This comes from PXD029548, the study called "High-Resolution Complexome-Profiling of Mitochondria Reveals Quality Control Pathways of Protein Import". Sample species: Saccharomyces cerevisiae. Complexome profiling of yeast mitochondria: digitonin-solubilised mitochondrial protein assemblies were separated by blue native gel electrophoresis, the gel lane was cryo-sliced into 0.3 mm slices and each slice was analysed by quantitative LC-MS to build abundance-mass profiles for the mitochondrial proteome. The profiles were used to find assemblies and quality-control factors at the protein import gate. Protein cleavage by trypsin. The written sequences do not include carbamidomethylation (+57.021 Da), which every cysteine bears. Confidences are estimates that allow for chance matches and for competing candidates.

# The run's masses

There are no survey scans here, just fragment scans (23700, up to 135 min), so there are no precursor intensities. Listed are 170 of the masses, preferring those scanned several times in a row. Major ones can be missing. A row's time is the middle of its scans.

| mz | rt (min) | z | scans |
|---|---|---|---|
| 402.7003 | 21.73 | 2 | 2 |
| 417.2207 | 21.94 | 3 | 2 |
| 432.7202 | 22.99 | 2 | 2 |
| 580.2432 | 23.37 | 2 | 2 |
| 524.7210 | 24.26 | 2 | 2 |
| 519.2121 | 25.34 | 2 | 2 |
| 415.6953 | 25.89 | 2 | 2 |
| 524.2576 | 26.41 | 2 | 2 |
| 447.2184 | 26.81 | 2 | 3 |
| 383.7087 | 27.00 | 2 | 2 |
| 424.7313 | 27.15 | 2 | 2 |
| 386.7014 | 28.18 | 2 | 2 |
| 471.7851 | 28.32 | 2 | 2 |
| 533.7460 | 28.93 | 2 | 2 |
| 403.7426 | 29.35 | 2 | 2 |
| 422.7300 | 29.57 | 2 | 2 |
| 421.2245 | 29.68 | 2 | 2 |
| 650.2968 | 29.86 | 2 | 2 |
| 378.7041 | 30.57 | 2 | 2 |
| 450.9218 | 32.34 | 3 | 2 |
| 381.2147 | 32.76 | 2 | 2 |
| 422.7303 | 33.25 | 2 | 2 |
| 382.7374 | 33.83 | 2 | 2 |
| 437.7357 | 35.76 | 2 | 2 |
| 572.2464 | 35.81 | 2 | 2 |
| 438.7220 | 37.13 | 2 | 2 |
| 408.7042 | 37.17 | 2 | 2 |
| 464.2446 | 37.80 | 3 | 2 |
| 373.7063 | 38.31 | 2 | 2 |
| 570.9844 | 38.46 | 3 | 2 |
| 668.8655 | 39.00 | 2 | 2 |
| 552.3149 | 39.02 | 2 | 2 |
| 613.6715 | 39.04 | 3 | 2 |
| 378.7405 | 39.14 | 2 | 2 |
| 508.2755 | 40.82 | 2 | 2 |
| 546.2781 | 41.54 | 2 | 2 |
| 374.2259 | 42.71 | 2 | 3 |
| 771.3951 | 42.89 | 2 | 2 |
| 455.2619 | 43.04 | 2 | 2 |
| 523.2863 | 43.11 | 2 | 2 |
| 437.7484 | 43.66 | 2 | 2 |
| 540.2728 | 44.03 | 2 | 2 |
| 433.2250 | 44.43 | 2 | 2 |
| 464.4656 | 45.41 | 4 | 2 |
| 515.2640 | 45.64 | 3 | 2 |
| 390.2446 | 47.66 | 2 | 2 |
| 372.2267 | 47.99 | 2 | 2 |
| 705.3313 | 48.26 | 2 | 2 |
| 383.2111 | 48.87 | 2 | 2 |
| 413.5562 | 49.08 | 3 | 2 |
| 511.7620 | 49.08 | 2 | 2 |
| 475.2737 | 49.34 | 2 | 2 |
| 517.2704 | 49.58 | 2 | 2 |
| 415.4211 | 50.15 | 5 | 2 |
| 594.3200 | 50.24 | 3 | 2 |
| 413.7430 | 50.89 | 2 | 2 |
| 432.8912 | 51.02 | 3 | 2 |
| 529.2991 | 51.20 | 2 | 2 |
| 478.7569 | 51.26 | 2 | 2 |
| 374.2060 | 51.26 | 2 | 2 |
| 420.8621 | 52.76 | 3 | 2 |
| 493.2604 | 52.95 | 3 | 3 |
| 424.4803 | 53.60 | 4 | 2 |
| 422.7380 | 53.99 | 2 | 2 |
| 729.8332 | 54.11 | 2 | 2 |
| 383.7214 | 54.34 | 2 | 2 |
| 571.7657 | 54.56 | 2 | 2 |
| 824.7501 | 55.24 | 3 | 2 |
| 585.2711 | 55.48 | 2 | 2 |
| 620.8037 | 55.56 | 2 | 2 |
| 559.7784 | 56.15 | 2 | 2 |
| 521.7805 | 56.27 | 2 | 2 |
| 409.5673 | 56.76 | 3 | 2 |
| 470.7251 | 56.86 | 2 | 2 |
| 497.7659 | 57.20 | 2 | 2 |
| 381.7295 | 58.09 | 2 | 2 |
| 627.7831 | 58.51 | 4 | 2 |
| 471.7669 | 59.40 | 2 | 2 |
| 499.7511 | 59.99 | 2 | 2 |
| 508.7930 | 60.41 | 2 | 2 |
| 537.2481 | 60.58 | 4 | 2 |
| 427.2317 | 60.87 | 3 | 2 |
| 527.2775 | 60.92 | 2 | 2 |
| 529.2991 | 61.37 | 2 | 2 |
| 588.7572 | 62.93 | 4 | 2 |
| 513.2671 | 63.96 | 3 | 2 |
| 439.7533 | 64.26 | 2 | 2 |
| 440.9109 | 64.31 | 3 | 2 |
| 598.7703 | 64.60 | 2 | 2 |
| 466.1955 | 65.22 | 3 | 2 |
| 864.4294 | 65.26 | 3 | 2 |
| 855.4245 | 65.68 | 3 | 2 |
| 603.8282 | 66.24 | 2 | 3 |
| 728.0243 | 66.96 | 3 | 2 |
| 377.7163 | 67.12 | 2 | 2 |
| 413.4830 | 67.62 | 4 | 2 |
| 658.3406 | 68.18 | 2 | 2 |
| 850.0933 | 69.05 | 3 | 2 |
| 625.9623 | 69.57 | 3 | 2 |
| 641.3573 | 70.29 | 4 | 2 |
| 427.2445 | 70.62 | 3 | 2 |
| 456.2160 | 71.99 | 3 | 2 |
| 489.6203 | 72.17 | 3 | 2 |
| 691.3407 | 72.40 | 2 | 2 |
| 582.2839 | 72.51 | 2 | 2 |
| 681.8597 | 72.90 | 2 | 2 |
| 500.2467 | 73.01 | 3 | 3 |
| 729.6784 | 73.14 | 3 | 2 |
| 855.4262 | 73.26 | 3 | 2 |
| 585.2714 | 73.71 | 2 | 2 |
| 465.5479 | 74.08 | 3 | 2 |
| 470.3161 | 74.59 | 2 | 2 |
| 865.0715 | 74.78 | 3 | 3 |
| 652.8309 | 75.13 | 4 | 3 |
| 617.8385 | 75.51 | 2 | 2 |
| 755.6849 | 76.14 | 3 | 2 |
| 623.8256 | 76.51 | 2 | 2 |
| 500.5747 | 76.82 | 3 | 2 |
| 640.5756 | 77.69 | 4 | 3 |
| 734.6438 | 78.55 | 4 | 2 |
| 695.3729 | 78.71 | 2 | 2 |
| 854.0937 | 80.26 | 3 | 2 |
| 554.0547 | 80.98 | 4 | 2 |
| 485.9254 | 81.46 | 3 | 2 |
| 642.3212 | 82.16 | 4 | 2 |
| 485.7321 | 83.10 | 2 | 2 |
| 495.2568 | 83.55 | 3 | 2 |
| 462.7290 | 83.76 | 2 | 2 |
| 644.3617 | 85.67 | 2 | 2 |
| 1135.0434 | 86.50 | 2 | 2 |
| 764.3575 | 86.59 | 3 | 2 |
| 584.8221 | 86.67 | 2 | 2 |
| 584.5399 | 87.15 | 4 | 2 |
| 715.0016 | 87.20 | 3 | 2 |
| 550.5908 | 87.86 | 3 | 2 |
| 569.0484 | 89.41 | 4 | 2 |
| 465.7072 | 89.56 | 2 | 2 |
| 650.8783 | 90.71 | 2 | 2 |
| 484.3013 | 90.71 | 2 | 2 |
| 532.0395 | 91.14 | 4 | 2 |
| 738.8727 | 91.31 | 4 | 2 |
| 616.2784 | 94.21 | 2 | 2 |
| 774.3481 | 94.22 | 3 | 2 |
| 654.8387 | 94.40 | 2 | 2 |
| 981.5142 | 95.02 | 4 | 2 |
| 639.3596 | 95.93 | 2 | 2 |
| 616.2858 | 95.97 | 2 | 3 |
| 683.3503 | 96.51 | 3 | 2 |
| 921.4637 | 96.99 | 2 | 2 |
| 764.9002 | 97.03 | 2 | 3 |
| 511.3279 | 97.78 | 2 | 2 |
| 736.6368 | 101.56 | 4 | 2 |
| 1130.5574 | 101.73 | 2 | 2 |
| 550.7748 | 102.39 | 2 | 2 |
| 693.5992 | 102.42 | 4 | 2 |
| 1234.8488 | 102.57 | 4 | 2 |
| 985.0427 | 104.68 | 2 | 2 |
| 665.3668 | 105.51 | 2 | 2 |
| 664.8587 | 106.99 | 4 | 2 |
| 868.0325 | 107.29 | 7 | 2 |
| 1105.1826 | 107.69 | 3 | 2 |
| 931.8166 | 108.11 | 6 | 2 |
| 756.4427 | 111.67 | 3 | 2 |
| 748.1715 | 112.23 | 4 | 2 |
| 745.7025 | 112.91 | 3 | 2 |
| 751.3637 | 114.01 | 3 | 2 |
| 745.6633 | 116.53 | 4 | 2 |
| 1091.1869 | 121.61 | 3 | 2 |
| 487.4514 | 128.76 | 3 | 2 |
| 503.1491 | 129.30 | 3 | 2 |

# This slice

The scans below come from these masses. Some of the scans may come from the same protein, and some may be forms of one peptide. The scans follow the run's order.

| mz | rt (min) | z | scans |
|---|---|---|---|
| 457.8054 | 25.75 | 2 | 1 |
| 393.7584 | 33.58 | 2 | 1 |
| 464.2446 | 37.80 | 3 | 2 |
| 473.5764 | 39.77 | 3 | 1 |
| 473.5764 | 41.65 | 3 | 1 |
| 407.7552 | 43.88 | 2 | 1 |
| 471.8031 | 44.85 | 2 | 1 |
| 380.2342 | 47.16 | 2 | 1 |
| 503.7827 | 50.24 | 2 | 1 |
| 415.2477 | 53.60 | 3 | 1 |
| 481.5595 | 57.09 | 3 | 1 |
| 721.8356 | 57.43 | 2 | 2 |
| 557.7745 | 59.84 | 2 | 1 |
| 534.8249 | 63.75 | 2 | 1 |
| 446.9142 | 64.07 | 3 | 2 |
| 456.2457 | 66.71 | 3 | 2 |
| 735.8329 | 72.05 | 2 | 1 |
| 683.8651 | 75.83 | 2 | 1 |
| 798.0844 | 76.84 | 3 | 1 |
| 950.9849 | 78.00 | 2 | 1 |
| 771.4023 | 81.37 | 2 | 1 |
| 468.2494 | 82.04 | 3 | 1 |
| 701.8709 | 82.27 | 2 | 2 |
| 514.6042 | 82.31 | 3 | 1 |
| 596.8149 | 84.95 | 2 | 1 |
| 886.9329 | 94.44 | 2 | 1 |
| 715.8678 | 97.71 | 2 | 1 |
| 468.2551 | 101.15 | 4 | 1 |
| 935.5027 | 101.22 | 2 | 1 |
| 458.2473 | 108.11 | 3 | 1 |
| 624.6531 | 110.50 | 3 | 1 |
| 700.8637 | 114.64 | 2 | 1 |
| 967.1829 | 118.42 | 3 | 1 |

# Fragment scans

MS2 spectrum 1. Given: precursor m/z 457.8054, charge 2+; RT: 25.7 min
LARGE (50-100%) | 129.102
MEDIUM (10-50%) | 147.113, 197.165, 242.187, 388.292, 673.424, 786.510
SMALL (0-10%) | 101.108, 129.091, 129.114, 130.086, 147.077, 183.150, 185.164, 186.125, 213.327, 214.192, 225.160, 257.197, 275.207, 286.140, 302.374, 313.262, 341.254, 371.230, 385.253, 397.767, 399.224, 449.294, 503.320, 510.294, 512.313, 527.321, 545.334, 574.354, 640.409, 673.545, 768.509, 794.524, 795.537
Sequences that fit:
1) KIVADLKK - very strong, 99%
From: Cytochrome b-c1 complex subunit 2, mitochondrial (QCR2, P07257)
Annotated peaks:
101.108  a1
129.102  y1-18
130.086  y1-17
147.113  y1
214.192  a2
225.160  b2-17
242.187  b2
257.197  y2-18
275.207  y2
286.140  internal VAD
313.262  a3
341.254  b3
388.292  y3
399.224  internal IVAD
449.294  prec-17^2+
503.320  y4
510.294  b5-17
527.321  b5
574.354  y5
640.409  b6
673.424  y6
768.509  b7
786.510  y7

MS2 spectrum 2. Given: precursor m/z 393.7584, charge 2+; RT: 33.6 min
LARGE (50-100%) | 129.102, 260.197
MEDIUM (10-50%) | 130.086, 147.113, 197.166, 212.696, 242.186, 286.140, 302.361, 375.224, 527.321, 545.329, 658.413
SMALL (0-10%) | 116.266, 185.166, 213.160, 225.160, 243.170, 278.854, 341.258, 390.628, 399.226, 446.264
Against scan 1, the neutral mass is about 128.09 Da lighter. The peaks in common include scan 1's b2, b3, b5 and y1. Shifted by that mass: scan 1's y3 to 260.197 (y2 here), y4 to 375.224 (y3 here), y5 to 446.264 (y4 here), y6 to 545.329 (y5 here), y7 to 658.413 (y6 here).
Sequences that fit:
1) KIVADLK - very strong, 99%
From: Cytochrome b-c1 complex subunit 2, mitochondrial (QCR2, P07257)
Annotated peaks:
129.102  y1-18
130.086  y1-17
147.113  y1
185.166  internal IV-28
213.160  internal IV
225.160  b2-17
242.186  b2
243.170  y2-17
260.197  y2
286.140  internal VAD
341.258  b3
375.224  y3
399.226  internal IVAD
446.264  y4
527.321  b5
545.329  y5
658.413  y6

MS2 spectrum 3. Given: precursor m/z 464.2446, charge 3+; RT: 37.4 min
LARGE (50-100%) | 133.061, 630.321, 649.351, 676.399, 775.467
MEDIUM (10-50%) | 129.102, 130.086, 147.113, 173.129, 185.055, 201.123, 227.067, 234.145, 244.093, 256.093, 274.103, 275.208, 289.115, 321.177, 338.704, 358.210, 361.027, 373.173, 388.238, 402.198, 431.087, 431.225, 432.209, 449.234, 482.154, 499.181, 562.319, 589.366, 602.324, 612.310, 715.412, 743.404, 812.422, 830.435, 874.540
Sequences that fit:
1) DQDSAVVSSNIKK - very strong, 99%
From: Cytochrome b-c1 complex subunit 2, mitochondrial (QCR2, P07257)
Annotated peaks:
129.102  y1-18
130.086  y1-17
147.113  y1
227.067  b2-17
244.093  b2
256.093  internal DSA-18
274.103  internal DSA
275.208  y2
289.115  internal SSN
338.704  y6^2+
373.173  internal DSAV
388.238  y7^2+
402.198  internal SSNI
499.181  b5-18
589.366  y5
676.399  y6
775.467  y7
874.540  y8

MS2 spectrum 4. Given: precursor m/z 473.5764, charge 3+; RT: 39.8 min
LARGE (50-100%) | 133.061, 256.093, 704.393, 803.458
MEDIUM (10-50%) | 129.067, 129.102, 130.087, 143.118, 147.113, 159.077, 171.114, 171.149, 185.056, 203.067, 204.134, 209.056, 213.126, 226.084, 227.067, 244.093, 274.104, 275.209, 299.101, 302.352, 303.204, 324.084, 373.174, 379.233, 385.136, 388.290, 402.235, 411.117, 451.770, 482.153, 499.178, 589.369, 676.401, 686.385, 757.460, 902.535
Against scan 3, this peptide measures about 28.00 Da heavier. Shared peaks include that scan's b2, y1, y2 and y5. Shifted by that mass, divided by the ion's charge: that scan's y6 to 704.393, y7 to 803.458, y7^2+ to 402.235, y8 to 902.535.
Sequences that fit:
1) DQDSAVVS[Formyl]SNIKK - strong, 85%
2) none of these - very weak, 15%
From: Cytochrome b-c1 complex subunit 2, mitochondrial (QCR2, P07257)
Annotated peaks:
129.102  y1-18
130.087  y1-17
143.118  internal AV-28
147.113  y1
159.077  internal SA
171.114  internal AV
185.056  internal DS-18
203.067  internal DS
226.084  b2-18
227.067  b2-17
244.093  b2
256.093  internal DSA-18
274.104  internal DSA
275.209  y2
373.174  internal DSAV
388.290  y3
402.235  y7^2+
451.770  y8^2+
499.178  b5-18
589.369  y5
686.385  y6-18
704.393  y6
803.458  y7
902.535  y8

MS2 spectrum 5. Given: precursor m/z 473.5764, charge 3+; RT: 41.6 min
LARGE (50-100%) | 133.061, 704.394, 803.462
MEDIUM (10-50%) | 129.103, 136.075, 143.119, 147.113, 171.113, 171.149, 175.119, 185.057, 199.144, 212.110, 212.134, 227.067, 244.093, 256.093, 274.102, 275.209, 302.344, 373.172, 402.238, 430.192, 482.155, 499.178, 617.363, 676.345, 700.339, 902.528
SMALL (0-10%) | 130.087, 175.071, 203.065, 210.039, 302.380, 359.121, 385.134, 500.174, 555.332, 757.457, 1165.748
Same precursor as scan 4, but 2 min later. A modification may sit on another residue here, which would move the fragments between the two sites. The peaks in common include that scan's b2, y1, y2, y6, y7, y7^2+ and y8.
Sequences that fit:
1) DQDSAVVSS[Formyl]NIKK - strong, 85%
2) none of these - very weak, 15%
From: Cytochrome b-c1 complex subunit 2, mitochondrial (QCR2, P07257)
Annotated peaks:
129.103  y1-18
130.087  y1-17
143.119  internal AV-28
147.113  y1
171.113  internal AV
171.149  internal VV-28
175.071  internal DS-28
185.057  internal DS-18
199.144  internal VV
203.065  internal DS
227.067  b2-17
244.093  b2
256.093  internal DSA-18
274.102  internal DSA
275.209  y2
359.121  b3
373.172  internal DSAV
402.238  y7^2+
430.192  internal SS[Formyl]NI
499.178  b5-18
617.363  y5
704.394  y6
803.462  y7
902.528  y8

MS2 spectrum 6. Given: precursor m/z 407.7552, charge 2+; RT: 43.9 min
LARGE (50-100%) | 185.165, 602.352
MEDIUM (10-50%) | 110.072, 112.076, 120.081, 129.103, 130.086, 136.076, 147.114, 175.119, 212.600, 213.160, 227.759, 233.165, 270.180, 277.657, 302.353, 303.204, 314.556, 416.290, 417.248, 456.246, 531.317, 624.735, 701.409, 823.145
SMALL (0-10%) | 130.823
Sequences that fit:
1) IVADLK[Formyl]K - strong, 90%
From: Cytochrome b-c1 complex subunit 2, mitochondrial (QCR2, P07257)
Annotated peaks:
129.103  y1-18
130.086  y1-17
147.114  y1
185.165  a2
213.160  b2
270.180  internal LK[Formyl]
303.204  y2
416.290  y3
456.246  internal ADLK[Formyl]
531.317  y4
602.352  y5

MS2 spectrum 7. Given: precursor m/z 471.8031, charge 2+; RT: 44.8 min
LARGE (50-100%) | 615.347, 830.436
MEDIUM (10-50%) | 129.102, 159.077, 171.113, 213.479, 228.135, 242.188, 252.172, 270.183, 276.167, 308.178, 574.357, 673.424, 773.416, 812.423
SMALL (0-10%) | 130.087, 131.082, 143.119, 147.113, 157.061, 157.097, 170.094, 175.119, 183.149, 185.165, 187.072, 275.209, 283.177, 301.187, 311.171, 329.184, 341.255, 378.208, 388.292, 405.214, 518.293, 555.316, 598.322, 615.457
Against scan 1, the neutral mass is about 28.00 Da heavier. Recurring here: scan 1's y1, y2, y3, y5 and y6. Shifted by that mass: that scan's b2 to 270.183, b5 to 555.316.
Sequences that fit:
1) [Formyl]-KIVADLKK - strong, 85%
2) none of these - very weak, 15%
From: Cytochrome b-c1 complex subunit 2, mitochondrial (QCR2, P07257)
Annotated peaks:
129.102  a1
130.087  y1-17
147.113  y1
157.097  b1
242.188  a2
252.172  b2-18
270.183  b2
275.209  y2
341.255  a3
388.292  y3
555.316  b5
574.357  y5
673.424  y6

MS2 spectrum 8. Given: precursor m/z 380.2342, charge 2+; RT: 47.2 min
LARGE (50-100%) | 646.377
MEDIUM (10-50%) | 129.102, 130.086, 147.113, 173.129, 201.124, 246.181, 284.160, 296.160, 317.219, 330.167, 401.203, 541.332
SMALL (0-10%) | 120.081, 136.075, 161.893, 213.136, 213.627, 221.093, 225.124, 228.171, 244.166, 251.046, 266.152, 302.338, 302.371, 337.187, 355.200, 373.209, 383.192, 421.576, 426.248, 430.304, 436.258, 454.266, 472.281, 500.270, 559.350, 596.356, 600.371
Sequences that fit:
1) IST[Formyl]LAVK - strong, 90%
From: Cytochrome b-c1 complex subunit 2, mitochondrial (QCR2, P07257)
Annotated peaks:
129.102  y1-18
130.086  y1-17
147.113  y1
173.129  a2
201.124  b2
228.171  y2-18
246.181  y2
317.219  y3
330.167  b3
401.203  internal ST[Formyl]LA
430.304  y4
541.332  y5-18
559.350  y5
646.377  y6

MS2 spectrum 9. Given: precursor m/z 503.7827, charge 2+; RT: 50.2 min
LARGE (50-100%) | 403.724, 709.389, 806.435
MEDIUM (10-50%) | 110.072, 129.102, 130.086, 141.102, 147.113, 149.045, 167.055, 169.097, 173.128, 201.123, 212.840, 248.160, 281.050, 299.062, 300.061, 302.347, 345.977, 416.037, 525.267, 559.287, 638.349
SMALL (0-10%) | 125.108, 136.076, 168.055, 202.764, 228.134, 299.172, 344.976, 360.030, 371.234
Sequences that fit:
1) LSPAINYTK - very strong, 99%
From: Cytochrome b-c1 complex subunit 2, mitochondrial (QCR2, P07257)
Annotated peaks:
129.102  y1-18
130.086  y1-17
136.076  imm(Y)
141.102  internal PA-28
147.113  y1
169.097  internal PA
173.128  a2
201.123  b2
228.134  internal IN
248.160  y2
299.172  internal AIN
403.724  y7^2+
525.267  y4
559.287  internal PAINY
638.349  y5
709.389  y6
806.435  y7

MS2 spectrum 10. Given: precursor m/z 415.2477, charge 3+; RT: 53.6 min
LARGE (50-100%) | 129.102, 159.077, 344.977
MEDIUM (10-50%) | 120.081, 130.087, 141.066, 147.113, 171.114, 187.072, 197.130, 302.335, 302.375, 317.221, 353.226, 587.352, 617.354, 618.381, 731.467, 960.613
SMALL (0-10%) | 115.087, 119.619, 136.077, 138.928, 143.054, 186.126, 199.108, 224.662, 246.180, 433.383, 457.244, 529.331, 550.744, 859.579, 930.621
Compared with scan 8, the neutral mass is about 484.27 Da heavier. The peaks in common include scan 8's y1, y2 and y3.
Sequences that fit:
1) DAPTKISTLAVK - very strong, 99%
From: Cytochrome b-c1 complex subunit 2, mitochondrial (QCR2, P07257)
Annotated peaks:
129.102  y1-18
130.087  y1-17
147.113  y1
159.077  a2
187.072  b2
246.180  y2
317.221  y3
353.226  y10^3+
529.331  y10^2+
618.381  y6
731.467  y7
960.613  y9

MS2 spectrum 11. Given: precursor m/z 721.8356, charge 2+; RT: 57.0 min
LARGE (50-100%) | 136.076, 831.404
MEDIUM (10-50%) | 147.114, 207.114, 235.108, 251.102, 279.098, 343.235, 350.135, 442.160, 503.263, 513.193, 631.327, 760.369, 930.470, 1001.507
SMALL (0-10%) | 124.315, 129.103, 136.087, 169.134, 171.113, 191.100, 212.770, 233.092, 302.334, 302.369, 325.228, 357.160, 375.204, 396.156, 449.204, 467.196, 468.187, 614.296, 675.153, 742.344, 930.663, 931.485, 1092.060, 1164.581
Sequences that fit:
1) YDYAVAEQCPVK - very strong, 99%
From: Cytochrome b-c1 complex subunit 2, mitochondrial (QCR2, P07257)
Annotated peaks:
129.103  y1-18
136.076  imm(Y)
147.114  y1
171.113  internal AV
207.114  internal YA-28
235.108  internal YA
251.102  a2
279.098  b2
343.235  y3
350.135  internal DYA
357.160  internal CPV
442.160  b3
449.204  internal DYAV
503.263  y4
513.193  b4
614.296  y5-17
631.327  y5
742.344  y6-18
760.369  y6
831.404  y7
930.470  y8
1001.507  y9
1164.581  y10

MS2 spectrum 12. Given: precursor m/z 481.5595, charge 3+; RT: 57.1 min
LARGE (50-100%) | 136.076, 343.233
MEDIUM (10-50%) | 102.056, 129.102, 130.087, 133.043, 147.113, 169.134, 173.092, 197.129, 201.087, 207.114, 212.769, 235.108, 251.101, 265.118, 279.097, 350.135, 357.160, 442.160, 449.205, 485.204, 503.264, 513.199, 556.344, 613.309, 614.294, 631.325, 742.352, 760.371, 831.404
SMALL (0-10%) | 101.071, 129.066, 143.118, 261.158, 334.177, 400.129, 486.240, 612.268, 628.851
The same neutral mass as scan 11, in a different charge state and at about the same time. Shared peaks include that scan's b3, b4, y1, y3, y4, y5, y6 and y7.
Sequences that fit:
1) YDYAVAEQCPVK - very strong, 99%
From: Cytochrome b-c1 complex subunit 2, mitochondrial (QCR2, P07257)
Annotated peaks:
101.071  imm(Q)
102.056  imm(E)
129.102  y1-18
130.087  y1-17
133.043  imm(C(cam))
136.076  imm(Y)
147.113  y1
169.134  internal PV-28
173.092  internal AE-28
197.129  internal PV
201.087  internal AE
207.114  internal YA-28
235.108  internal YA
251.101  a2
279.097  b2
334.177  internal YAV
343.233  y3
350.135  internal DYA
357.160  internal CPV
442.160  b3
449.205  internal DYAV
485.204  a4
486.240  y4-17
503.264  y4
513.199  b4
612.268  b5
614.294  y5-17
631.325  y5
742.352  y6-18
760.371  y6
831.404  y7

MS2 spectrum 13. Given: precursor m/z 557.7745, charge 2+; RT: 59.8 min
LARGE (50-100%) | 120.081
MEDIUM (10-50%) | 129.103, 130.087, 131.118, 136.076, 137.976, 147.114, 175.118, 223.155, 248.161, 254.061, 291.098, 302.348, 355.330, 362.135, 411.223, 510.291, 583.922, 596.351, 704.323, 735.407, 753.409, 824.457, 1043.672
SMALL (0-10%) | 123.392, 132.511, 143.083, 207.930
Sequences that fit:
1) [Formyl]-DFADKVYTK - strong, 90%
From: Cytochrome b-c1 complex subunit 2, mitochondrial (QCR2, P07257)
Annotated peaks:
120.081  imm(F)
129.103  y1-18
130.087  y1-17
136.076  imm(Y)
147.114  y1
248.161  y2
291.098  b2
362.135  b3
411.223  y3
510.291  y4
704.323  b6
735.407  y6-18
753.409  y6
824.457  y7

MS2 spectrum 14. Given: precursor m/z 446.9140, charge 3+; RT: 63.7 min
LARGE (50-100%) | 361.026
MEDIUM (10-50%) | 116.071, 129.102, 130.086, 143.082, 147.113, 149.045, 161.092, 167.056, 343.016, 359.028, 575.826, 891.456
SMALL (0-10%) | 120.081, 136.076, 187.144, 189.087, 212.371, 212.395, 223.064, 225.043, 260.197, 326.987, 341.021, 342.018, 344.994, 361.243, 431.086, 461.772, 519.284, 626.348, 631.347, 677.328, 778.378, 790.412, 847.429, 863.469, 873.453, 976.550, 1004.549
Sequences that fit:
1) STLDREYITLK - very strong, 99%
From: Cytochrome b-c1 complex subunit 2, mitochondrial (QCR2, P07257)
Annotated peaks:
129.102  y1-18
130.086  y1-17
136.076  imm(Y)
147.113  y1
161.092  a2
189.087  b2
260.197  y2
361.243  y3
461.772  y7^2+
519.284  y8^2+
575.826  y9^2+
626.348  y10^2+

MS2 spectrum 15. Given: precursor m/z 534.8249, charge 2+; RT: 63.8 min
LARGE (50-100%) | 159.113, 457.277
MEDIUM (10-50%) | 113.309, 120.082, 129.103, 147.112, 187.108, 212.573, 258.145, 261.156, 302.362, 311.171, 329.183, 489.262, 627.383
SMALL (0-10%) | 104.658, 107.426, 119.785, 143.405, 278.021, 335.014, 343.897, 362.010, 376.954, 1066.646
Sequences that fit:
1) SVAAIGIPVNK - very strong, 99%
From: Cytochrome b-c1 complex subunit 2, mitochondrial (QCR2, P07257)
Annotated peaks:
129.103  y1-18
147.112  y1
159.113  a2
187.108  b2
258.145  b3
261.156  y2
311.171  b4-18
329.183  b4
457.277  y4
627.383  y6

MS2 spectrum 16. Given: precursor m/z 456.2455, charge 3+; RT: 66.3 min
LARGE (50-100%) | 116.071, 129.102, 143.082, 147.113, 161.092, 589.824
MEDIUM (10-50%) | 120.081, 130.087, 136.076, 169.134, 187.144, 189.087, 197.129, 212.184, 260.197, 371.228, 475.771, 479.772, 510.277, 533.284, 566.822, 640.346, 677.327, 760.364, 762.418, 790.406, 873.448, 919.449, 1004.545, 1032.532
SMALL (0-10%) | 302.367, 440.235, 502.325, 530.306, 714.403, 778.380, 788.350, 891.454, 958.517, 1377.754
Compared with scan 14, the neutral mass is about 27.99 Da heavier. Shared peaks include scan 14's b2, y1 and y2. Moved by the same mass, divided by the ion's charge: that scan's y7^2+ to 475.771, y8^2+ to 533.284, y9^2+ to 589.824, y10^2+ to 640.346.
Sequences that fit:
1) STLDREYIT[Formyl]LK - strong, 90%
From: Cytochrome b-c1 complex subunit 2, mitochondrial (QCR2, P07257)
Annotated peaks:
129.102  y1-18
130.087  y1-17
136.076  imm(Y)
147.113  y1
161.092  a2
189.087  b2
260.197  y2
371.228  y3-18
475.771  y7^2+
502.325  y4
533.284  y8^2+
589.824  y9^2+
640.346  y10^2+

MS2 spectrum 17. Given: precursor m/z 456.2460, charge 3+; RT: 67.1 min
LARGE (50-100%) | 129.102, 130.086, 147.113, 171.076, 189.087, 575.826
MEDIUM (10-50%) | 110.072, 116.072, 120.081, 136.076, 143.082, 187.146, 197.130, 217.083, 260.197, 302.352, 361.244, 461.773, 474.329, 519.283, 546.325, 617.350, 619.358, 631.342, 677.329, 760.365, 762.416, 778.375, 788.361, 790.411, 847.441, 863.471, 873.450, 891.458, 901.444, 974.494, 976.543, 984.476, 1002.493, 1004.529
Against scan 14, the neutral mass is about 28.00 Da heavier. Recurring here: scan 14's y1, y2, y3, y7^2+, y8^2+ and y9^2+. Shifted by that mass: that scan's b2 to 217.083.
Sequences that fit:
1) [Formyl]-STLDREYITLK - weak, 55%
2) S[Formyl]TLDREYITLK - very weak, 20%
3) ST[Formyl]LDREYITLK - very weak, 15%
The doubt is over which residue is modified.
From: Cytochrome b-c1 complex subunit 2, mitochondrial (QCR2, P07257)
Annotated peaks for the first candidate:
129.102  y1-18
130.086  y1-17
136.076  imm(Y)
147.113  y1
189.087  a2
217.083  b2
260.197  y2
361.244  y3
461.773  y7^2+
474.329  y4
519.283  y8^2+
575.826  y9^2+
617.350  y10-18^2+

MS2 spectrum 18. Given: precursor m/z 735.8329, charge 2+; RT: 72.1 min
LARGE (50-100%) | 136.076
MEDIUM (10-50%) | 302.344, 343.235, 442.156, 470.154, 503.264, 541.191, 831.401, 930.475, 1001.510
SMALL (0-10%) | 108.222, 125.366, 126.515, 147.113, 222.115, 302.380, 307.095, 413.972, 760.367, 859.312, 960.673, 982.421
Relative to scan 12, the neutral mass is about 27.99 Da heavier. Recurring here: that scan's y1, y3, y4, y6 and y7. Moved by the same mass: that scan's b2 to 307.095, b3 to 470.154, b4 to 541.191.
Sequences that fit:
1) [Formyl]-YDYAVAEQCPVK - strong, 90%
From: Cytochrome b-c1 complex subunit 2, mitochondrial (QCR2, P07257)
Annotated peaks:
136.076  imm(Y)
147.113  y1
307.095  b2
343.235  y3
442.156  a3
470.154  b3
503.264  y4
541.191  b4
760.367  y6
831.401  y7
930.475  y8
1001.510  y9

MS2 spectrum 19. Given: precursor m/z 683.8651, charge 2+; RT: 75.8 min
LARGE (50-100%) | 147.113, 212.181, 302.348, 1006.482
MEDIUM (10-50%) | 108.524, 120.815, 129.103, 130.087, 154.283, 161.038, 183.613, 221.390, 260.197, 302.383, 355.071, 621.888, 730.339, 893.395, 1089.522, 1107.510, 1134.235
Sequences that fit:
1) [Formyl]-STLDREYITLK - strong, 85%
2) none of these - very weak, 15%
From: Cytochrome b-c1 complex subunit 2, mitochondrial (QCR2, P07257)
Annotated peaks:
129.103  y1-18
130.087  y1-17
147.113  y1
260.197  y2
730.339  b6
893.395  b7
1006.482  b8
1089.522  b9-18
1107.510  b9

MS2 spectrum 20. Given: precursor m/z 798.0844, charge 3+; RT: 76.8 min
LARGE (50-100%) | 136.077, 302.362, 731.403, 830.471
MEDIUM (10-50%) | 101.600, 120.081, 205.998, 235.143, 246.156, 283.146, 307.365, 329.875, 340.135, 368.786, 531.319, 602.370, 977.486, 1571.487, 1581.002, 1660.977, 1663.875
Sequences that fit:
1) VYTKENLEVSGENVVEADLKR - strong, 90%
From: Cytochrome b-c1 complex subunit 2, mitochondrial (QCR2, P07257)
Annotated peaks:
136.077  imm(Y)
235.143  a2
531.319  y4
602.370  y5
731.403  y6
830.471  y7
977.486  b8

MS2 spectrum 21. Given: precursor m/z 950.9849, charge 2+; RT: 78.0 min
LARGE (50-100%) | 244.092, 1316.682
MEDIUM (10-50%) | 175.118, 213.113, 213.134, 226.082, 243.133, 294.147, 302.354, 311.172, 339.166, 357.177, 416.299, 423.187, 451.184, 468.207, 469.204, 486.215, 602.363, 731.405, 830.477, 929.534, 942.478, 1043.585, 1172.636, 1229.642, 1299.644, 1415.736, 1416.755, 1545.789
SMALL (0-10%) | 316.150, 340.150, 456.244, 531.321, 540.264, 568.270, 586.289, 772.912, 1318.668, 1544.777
Compared with scan 20, the neutral mass is about 491.28 Da lighter. The peaks in common include that scan's y4, y5, y6 and y7. Shifted by that mass: scan 20's b8 to 486.215 (b4 here).
Sequences that fit:
1) ENLEVSGENVVEADLKR - very strong, 99%
From: Cytochrome b-c1 complex subunit 2, mitochondrial (QCR2, P07257)
Annotated peaks:
175.118  y1
226.082  b2-18
243.133  internal LE
244.092  b2
316.150  internal EVS
339.166  b3-18
340.150  b3-17
357.177  b3
416.299  y3
456.244  internal NLEV
468.207  b4-18
486.215  b4
531.321  y4
568.270  b5-17
602.363  y5
731.405  y6
772.912  y14^2+
830.477  y7
929.534  y8
942.478  prec-17^2+
1043.585  y9
1172.636  y10
1229.642  y11
1299.644  y12-17
1316.682  y12
1415.736  y13
1544.777  y14

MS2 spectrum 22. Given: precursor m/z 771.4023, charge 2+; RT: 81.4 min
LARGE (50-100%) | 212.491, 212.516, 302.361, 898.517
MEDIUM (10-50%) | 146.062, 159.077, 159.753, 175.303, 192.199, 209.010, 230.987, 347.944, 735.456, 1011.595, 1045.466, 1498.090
Sequences that fit:
1) SAEDQLYAITFRK - strong, 90%
From: Cytochrome b-c1 complex subunit 2, mitochondrial (QCR2, P07257)
Annotated peaks:
159.077  b2
735.456  y6
898.517  y7
1011.595  y8

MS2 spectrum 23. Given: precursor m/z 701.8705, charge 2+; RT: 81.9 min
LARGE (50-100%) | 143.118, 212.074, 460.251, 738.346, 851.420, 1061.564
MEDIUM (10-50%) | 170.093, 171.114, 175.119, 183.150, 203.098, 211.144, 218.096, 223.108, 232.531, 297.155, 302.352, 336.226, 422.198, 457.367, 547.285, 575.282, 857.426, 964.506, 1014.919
Sequences that fit:
1) GLGNPLLYDGVER - very strong, 99%
From: Cytochrome b-c1 complex subunit 2, mitochondrial (QCR2, P07257)
Annotated peaks:
143.118  a2
171.114  b2
175.119  y1
183.150  internal PL-28
211.144  internal PL
422.198  b5-17
460.251  y4
575.282  y5
738.346  y6
851.420  y7
964.506  y8
1061.564  y9

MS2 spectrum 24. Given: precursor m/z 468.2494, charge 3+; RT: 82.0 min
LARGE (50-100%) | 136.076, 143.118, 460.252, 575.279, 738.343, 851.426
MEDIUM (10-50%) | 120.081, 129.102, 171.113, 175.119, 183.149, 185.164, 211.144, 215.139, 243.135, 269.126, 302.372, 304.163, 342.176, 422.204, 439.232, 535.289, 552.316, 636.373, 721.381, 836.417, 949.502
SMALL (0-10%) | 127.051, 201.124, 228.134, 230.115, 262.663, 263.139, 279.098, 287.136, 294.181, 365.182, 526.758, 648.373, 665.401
Same neutral mass as scan 23, at another charge and at about the same time. Shared peaks include scan 23's b2, y1, y4, y5, y6 and y7.
Sequences that fit:
1) GLGNPLLYDGVER - very strong, 99%
From: Cytochrome b-c1 complex subunit 2, mitochondrial (QCR2, P07257)
Annotated peaks:
136.076  imm(Y)
143.118  a2
171.113  b2
175.119  y1
183.149  internal PL-28
211.144  internal PL
228.134  b3
269.126  internal GNP
279.098  internal YD
287.136  y2-17
304.163  y2
342.176  b4
422.204  b5-17
439.232  b5
460.252  y4
535.289  b6-17
552.316  b6
575.279  y5
648.373  b7-17
665.401  b7
738.343  y6
851.426  y7

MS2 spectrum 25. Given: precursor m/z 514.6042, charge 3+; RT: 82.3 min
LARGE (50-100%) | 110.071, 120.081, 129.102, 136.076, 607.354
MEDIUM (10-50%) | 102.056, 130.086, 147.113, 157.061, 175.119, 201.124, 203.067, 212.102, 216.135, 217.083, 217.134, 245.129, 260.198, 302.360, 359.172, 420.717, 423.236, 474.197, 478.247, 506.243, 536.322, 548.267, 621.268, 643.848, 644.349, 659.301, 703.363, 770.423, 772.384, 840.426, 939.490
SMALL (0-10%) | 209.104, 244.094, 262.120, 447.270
Sequences that fit:
1) KSAEDQLYAITFR - very strong, 99%
From: Cytochrome b-c1 complex subunit 2, mitochondrial (QCR2, P07257)
Annotated peaks:
102.056  imm(E)
120.081  imm(F)
136.076  imm(Y)
175.119  y1
216.135  b2
423.236  y3
536.322  y4
607.354  y5
659.301  b6
770.423  y6
772.384  b7

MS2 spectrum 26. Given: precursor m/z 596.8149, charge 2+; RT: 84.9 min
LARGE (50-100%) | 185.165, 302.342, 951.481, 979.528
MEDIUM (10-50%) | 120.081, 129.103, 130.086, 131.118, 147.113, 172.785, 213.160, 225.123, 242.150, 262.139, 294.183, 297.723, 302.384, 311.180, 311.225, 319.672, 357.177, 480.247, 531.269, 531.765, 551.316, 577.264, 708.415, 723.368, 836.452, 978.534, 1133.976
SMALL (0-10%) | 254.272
Sequences that fit:
1) LQDIKDFADK - very strong, 99%
From: Cytochrome b-c1 complex subunit 2, mitochondrial (QCR2, P07257)
Annotated peaks:
120.081  imm(F)
129.103  y1-18
130.086  y1-17
147.113  y1
225.123  b2-17
242.150  b2
262.139  y2
357.177  b3
480.247  y4
531.269  y9-18^2+
531.765  y9-17^2+
577.264  y5-18
723.368  y6
836.452  y7
951.481  y8

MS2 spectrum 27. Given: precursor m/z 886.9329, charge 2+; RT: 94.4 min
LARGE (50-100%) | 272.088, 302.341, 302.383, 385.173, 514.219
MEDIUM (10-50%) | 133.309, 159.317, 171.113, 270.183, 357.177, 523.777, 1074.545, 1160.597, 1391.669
Sequences that fit:
1) [Formyl]-ENLEVSGENVVEADLK - weak, 40%
2) none of these - weak, 60%
From: Cytochrome b-c1 complex subunit 2, mitochondrial (QCR2, P07257), if the peptide is right
Annotated peaks:
272.088  b2
357.177  a3
385.173  b3
514.219  b4
1160.597  y11

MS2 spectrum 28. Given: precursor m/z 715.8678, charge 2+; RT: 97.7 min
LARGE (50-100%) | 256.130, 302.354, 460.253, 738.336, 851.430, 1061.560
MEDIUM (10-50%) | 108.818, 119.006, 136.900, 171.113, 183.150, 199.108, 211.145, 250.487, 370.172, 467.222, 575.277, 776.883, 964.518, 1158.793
Relative to scan 23, this peptide measures about 27.99 Da heavier. Shared peaks include scan 23's y4, y5, y6, y7, y8 and y9. Moved by the same mass: that scan's b2 to 199.108.
Sequences that fit:
1) [Formyl]-GLGNPLLYDGVER - strong, 90%
From: Cytochrome b-c1 complex subunit 2, mitochondrial (QCR2, P07257)
Annotated peaks:
171.113  a2
183.150  internal PL-28
199.108  b2
211.145  internal PL
256.130  b3
370.172  b4
460.253  y4
467.222  b5
575.277  y5
738.336  y6
851.430  y7
964.518  y8
1061.560  y9

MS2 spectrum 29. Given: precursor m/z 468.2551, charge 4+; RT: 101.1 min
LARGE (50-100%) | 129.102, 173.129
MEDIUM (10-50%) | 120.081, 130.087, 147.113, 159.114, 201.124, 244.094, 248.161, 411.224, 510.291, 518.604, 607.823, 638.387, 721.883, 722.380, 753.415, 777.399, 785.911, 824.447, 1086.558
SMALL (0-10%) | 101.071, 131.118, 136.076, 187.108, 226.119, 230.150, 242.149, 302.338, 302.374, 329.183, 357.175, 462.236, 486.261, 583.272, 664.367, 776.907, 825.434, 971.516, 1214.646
Relative to scan 13, the neutral mass is about 755.46 Da heavier. Shared peaks include that scan's y1, y2, y3, y4, y6 and y7.
Sequences that fit:
1) VSLQDIKDFADKVYTK - very strong, 99%
From: Cytochrome b-c1 complex subunit 2, mitochondrial (QCR2, P07257)
Annotated peaks:
101.071  imm(Q)
120.081  imm(F)
129.102  y1-18
130.087  y1-17
136.076  imm(Y)
147.113  y1
159.114  a2
173.129  internal SL-28
187.108  b2
201.124  internal SL
230.150  y2-18
242.149  internal LQ
244.094  internal QD
248.161  y2
329.183  internal SLQ
357.175  internal LQD
411.224  y3
462.236  internal KDFA
486.261  y8^2+
510.291  y4
607.823  y10^2+
638.387  y5
664.367  y11^2+
721.883  y12^2+
722.380  y12^2+ iso1
753.415  y6
776.907  y13-18^2+
777.399  y13-17^2+
785.911  y13^2+
824.447  y7
971.516  y8
1086.558  y9
1214.646  y10

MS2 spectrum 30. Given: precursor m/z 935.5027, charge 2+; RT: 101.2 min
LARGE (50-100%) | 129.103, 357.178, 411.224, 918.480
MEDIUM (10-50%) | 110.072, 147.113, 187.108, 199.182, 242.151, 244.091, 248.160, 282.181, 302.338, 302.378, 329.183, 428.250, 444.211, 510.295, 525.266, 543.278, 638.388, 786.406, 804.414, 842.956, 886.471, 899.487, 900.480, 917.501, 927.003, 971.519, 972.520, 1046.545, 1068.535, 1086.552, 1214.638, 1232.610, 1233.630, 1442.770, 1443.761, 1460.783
Same neutral mass as scan 29, in a different charge state and at about the same time. Recurring here: that scan's y1, y2, y3, y4, y5, y8, y9 and y10.
Sequences that fit:
1) VSLQDIKDFADKVYTK - very strong, 99%
From: Cytochrome b-c1 complex subunit 2, mitochondrial (QCR2, P07257)
Annotated peaks:
129.103  y1-18
147.113  y1
187.108  b2
242.151  internal LQ
244.091  internal QD
248.160  y2
282.181  b3-18
329.183  internal SLQ
357.178  internal LQD
411.224  y3
428.250  b4
444.211  internal SLQD
510.295  y4
525.266  b5-18
543.278  b5
638.388  y5
899.487  b8
927.003  prec-17^2+
971.519  y8
1046.545  b9
1068.535  y9-18
1086.552  y9
1214.638  y10
1232.610  b11
1442.770  y12

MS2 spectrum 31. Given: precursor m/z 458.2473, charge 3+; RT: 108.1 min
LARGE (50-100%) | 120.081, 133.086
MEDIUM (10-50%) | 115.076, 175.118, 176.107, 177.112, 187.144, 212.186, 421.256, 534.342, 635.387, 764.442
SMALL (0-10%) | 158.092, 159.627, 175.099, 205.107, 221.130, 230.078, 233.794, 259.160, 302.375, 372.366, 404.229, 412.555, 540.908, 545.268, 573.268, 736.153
Sequences that fit:
1) FTDGGLFTLFVR - strong, 90%
From: Cytochrome b-c1 complex subunit 2, mitochondrial (QCR2, P07257)
Annotated peaks:
120.081  imm(F)
158.092  y1-17
175.118  y1
221.130  a2
230.078  internal DGG
259.160  y4-17^2+
404.229  y3-17
421.256  y3
534.342  y4
573.268  b6-18
635.387  y5
764.442  y6-18

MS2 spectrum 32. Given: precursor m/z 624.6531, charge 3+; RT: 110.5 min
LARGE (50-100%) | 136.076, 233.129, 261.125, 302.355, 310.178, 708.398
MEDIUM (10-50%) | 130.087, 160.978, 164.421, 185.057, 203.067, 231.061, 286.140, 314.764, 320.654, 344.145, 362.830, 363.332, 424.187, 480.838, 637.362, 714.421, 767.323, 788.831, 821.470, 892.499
Sequences that fit:
1) DDLPYYVNALADVLYK - very strong, 99%
From: Cytochrome b-c1 complex subunit 2, mitochondrial (QCR2, P07257)
Annotated peaks:
130.087  y1-17
136.076  imm(Y)
203.067  a2
231.061  b2
233.129  internal PY-28
261.125  internal PY
286.140  internal ADV
310.178  y2
344.145  b3
424.187  internal PYY
637.362  y5
708.398  y6
767.323  b6
821.470  y7
892.499  y8

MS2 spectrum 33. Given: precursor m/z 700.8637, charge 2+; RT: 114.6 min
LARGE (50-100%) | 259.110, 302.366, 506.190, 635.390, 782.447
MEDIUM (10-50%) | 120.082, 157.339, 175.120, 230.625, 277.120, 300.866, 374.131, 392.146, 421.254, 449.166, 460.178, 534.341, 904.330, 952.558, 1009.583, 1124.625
Against scan 31, the neutral mass is about 27.99 Da heavier. Recurring here: scan 31's y1, y3, y4 and y5.
Sequences that fit:
1) [Formyl]-FTDGGLFTLFVR - strong, 90%
From: Cytochrome b-c1 complex subunit 2, mitochondrial (QCR2, P07257)
Annotated peaks:
120.082  imm(F)
175.120  y1
259.110  b2-18
277.120  b2
374.131  b3-18
392.146  b3
421.254  y3
449.166  b4
506.190  b5
534.341  y4
635.390  y5
782.447  y6
952.558  y8
1009.583  y9
1124.625  y10

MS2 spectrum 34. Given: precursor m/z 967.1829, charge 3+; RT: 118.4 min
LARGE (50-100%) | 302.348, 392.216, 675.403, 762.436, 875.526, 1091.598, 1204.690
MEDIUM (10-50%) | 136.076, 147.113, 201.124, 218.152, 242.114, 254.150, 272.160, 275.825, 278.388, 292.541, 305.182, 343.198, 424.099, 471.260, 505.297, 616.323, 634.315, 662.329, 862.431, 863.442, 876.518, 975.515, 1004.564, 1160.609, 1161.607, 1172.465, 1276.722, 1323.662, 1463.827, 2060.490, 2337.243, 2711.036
Sequences that fit:
1) ASLAQYEVLANYLTSALSELSGLISSAK - very strong, 99%
From: Cytochrome b-c1 complex subunit 2, mitochondrial (QCR2, P07257)
Annotated peaks:
136.076  imm(Y)
147.113  y1
201.124  y2-17
218.152  y2
254.150  b3-18
272.160  b3
305.182  y3
343.198  b4
392.216  y4
471.260  b5
505.297  y5
634.315  b6
675.403  y7
762.436  y8
862.431  b8
875.526  y9
975.515  b9
1004.564  y10
1091.598  y11
1160.609  b11
1161.607  b11 iso1
1204.690  y12
1323.662  b12

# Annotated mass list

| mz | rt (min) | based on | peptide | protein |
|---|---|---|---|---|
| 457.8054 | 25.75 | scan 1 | KIVADLKK | QCR2 |
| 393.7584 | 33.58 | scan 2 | KIVADLK | QCR2 |
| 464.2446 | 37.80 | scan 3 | DQDSAVVSSNIKK | QCR2 |
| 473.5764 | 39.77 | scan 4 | DQDSAVVS[Formyl]SNIKK | QCR2 |
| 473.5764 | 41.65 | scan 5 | DQDSAVVSS[Formyl]NIKK | QCR2 |
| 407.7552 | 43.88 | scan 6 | IVADLK[Formyl]K | QCR2 |
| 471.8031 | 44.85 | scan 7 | [Formyl]-KIVADLKK | QCR2 |
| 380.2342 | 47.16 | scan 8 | IST[Formyl]LAVK | QCR2 |
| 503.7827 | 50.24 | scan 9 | LSPAINYTK | QCR2 |
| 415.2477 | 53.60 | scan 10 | DAPTKISTLAVK | QCR2 |
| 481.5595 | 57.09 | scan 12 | YDYAVAEQCPVK | QCR2 |
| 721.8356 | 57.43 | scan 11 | YDYAVAEQCPVK | QCR2 |
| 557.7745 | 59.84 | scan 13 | [Formyl]-DFADKVYTK | QCR2 |
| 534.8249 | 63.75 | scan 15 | SVAAIGIPVNK | QCR2 |
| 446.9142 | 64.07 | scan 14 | STLDREYITLK | QCR2 |
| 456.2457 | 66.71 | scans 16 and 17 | STLDREYIT[Formyl]LK | QCR2 |
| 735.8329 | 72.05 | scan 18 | [Formyl]-YDYAVAEQCPVK | QCR2 |
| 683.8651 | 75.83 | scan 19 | [Formyl]-STLDREYITLK | QCR2 |
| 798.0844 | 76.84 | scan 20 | VYTKENLEVSGENVVEADLKR | QCR2 |
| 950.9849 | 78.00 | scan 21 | ENLEVSGENVVEADLKR | QCR2 |
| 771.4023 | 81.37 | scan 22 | SAEDQLYAITFRK | QCR2 |
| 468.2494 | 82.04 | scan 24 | GLGNPLLYDGVER | QCR2 |
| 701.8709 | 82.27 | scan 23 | GLGNPLLYDGVER | QCR2 |
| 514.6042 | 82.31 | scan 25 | KSAEDQLYAITFR | QCR2 |
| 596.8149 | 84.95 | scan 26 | LQDIKDFADK | QCR2 |
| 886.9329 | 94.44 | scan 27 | [Formyl]-ENLEVSGENVVEADLK (only a guess) | QCR2, if the peptide is right |
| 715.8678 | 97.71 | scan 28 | [Formyl]-GLGNPLLYDGVER | QCR2 |
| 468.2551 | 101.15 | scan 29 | VSLQDIKDFADKVYTK | QCR2 |
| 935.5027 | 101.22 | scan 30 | VSLQDIKDFADKVYTK | QCR2 |
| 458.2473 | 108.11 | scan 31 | FTDGGLFTLFVR | QCR2 |
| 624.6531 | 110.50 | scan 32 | DDLPYYVNALADVLYK | QCR2 |
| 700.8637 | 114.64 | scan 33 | [Formyl]-FTDGGLFTLFVR | QCR2 |
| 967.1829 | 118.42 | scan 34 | ASLAQYEVLANYLTSALSELSGLISSAK | QCR2 |

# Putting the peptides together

- Scans 1, 2, 3, 4, 5, 6, 7, 8, 9, 10, 11, 12, 13, 14, 15, 16, 17, 18, 19, 20, 21, 22, 23, 24, 25, 26, 28, 29, 30, 31, 32, 33 and 34: 21 peptides of Cytochrome b-c1 complex subunit 2, mitochondrial (QCR2, P07257). These scans cover residues 23-34, 80-90, 96-111, 129-199, 237-275, 279-310 and 314-322 of its 368 residues. Scan 27 may belong here too.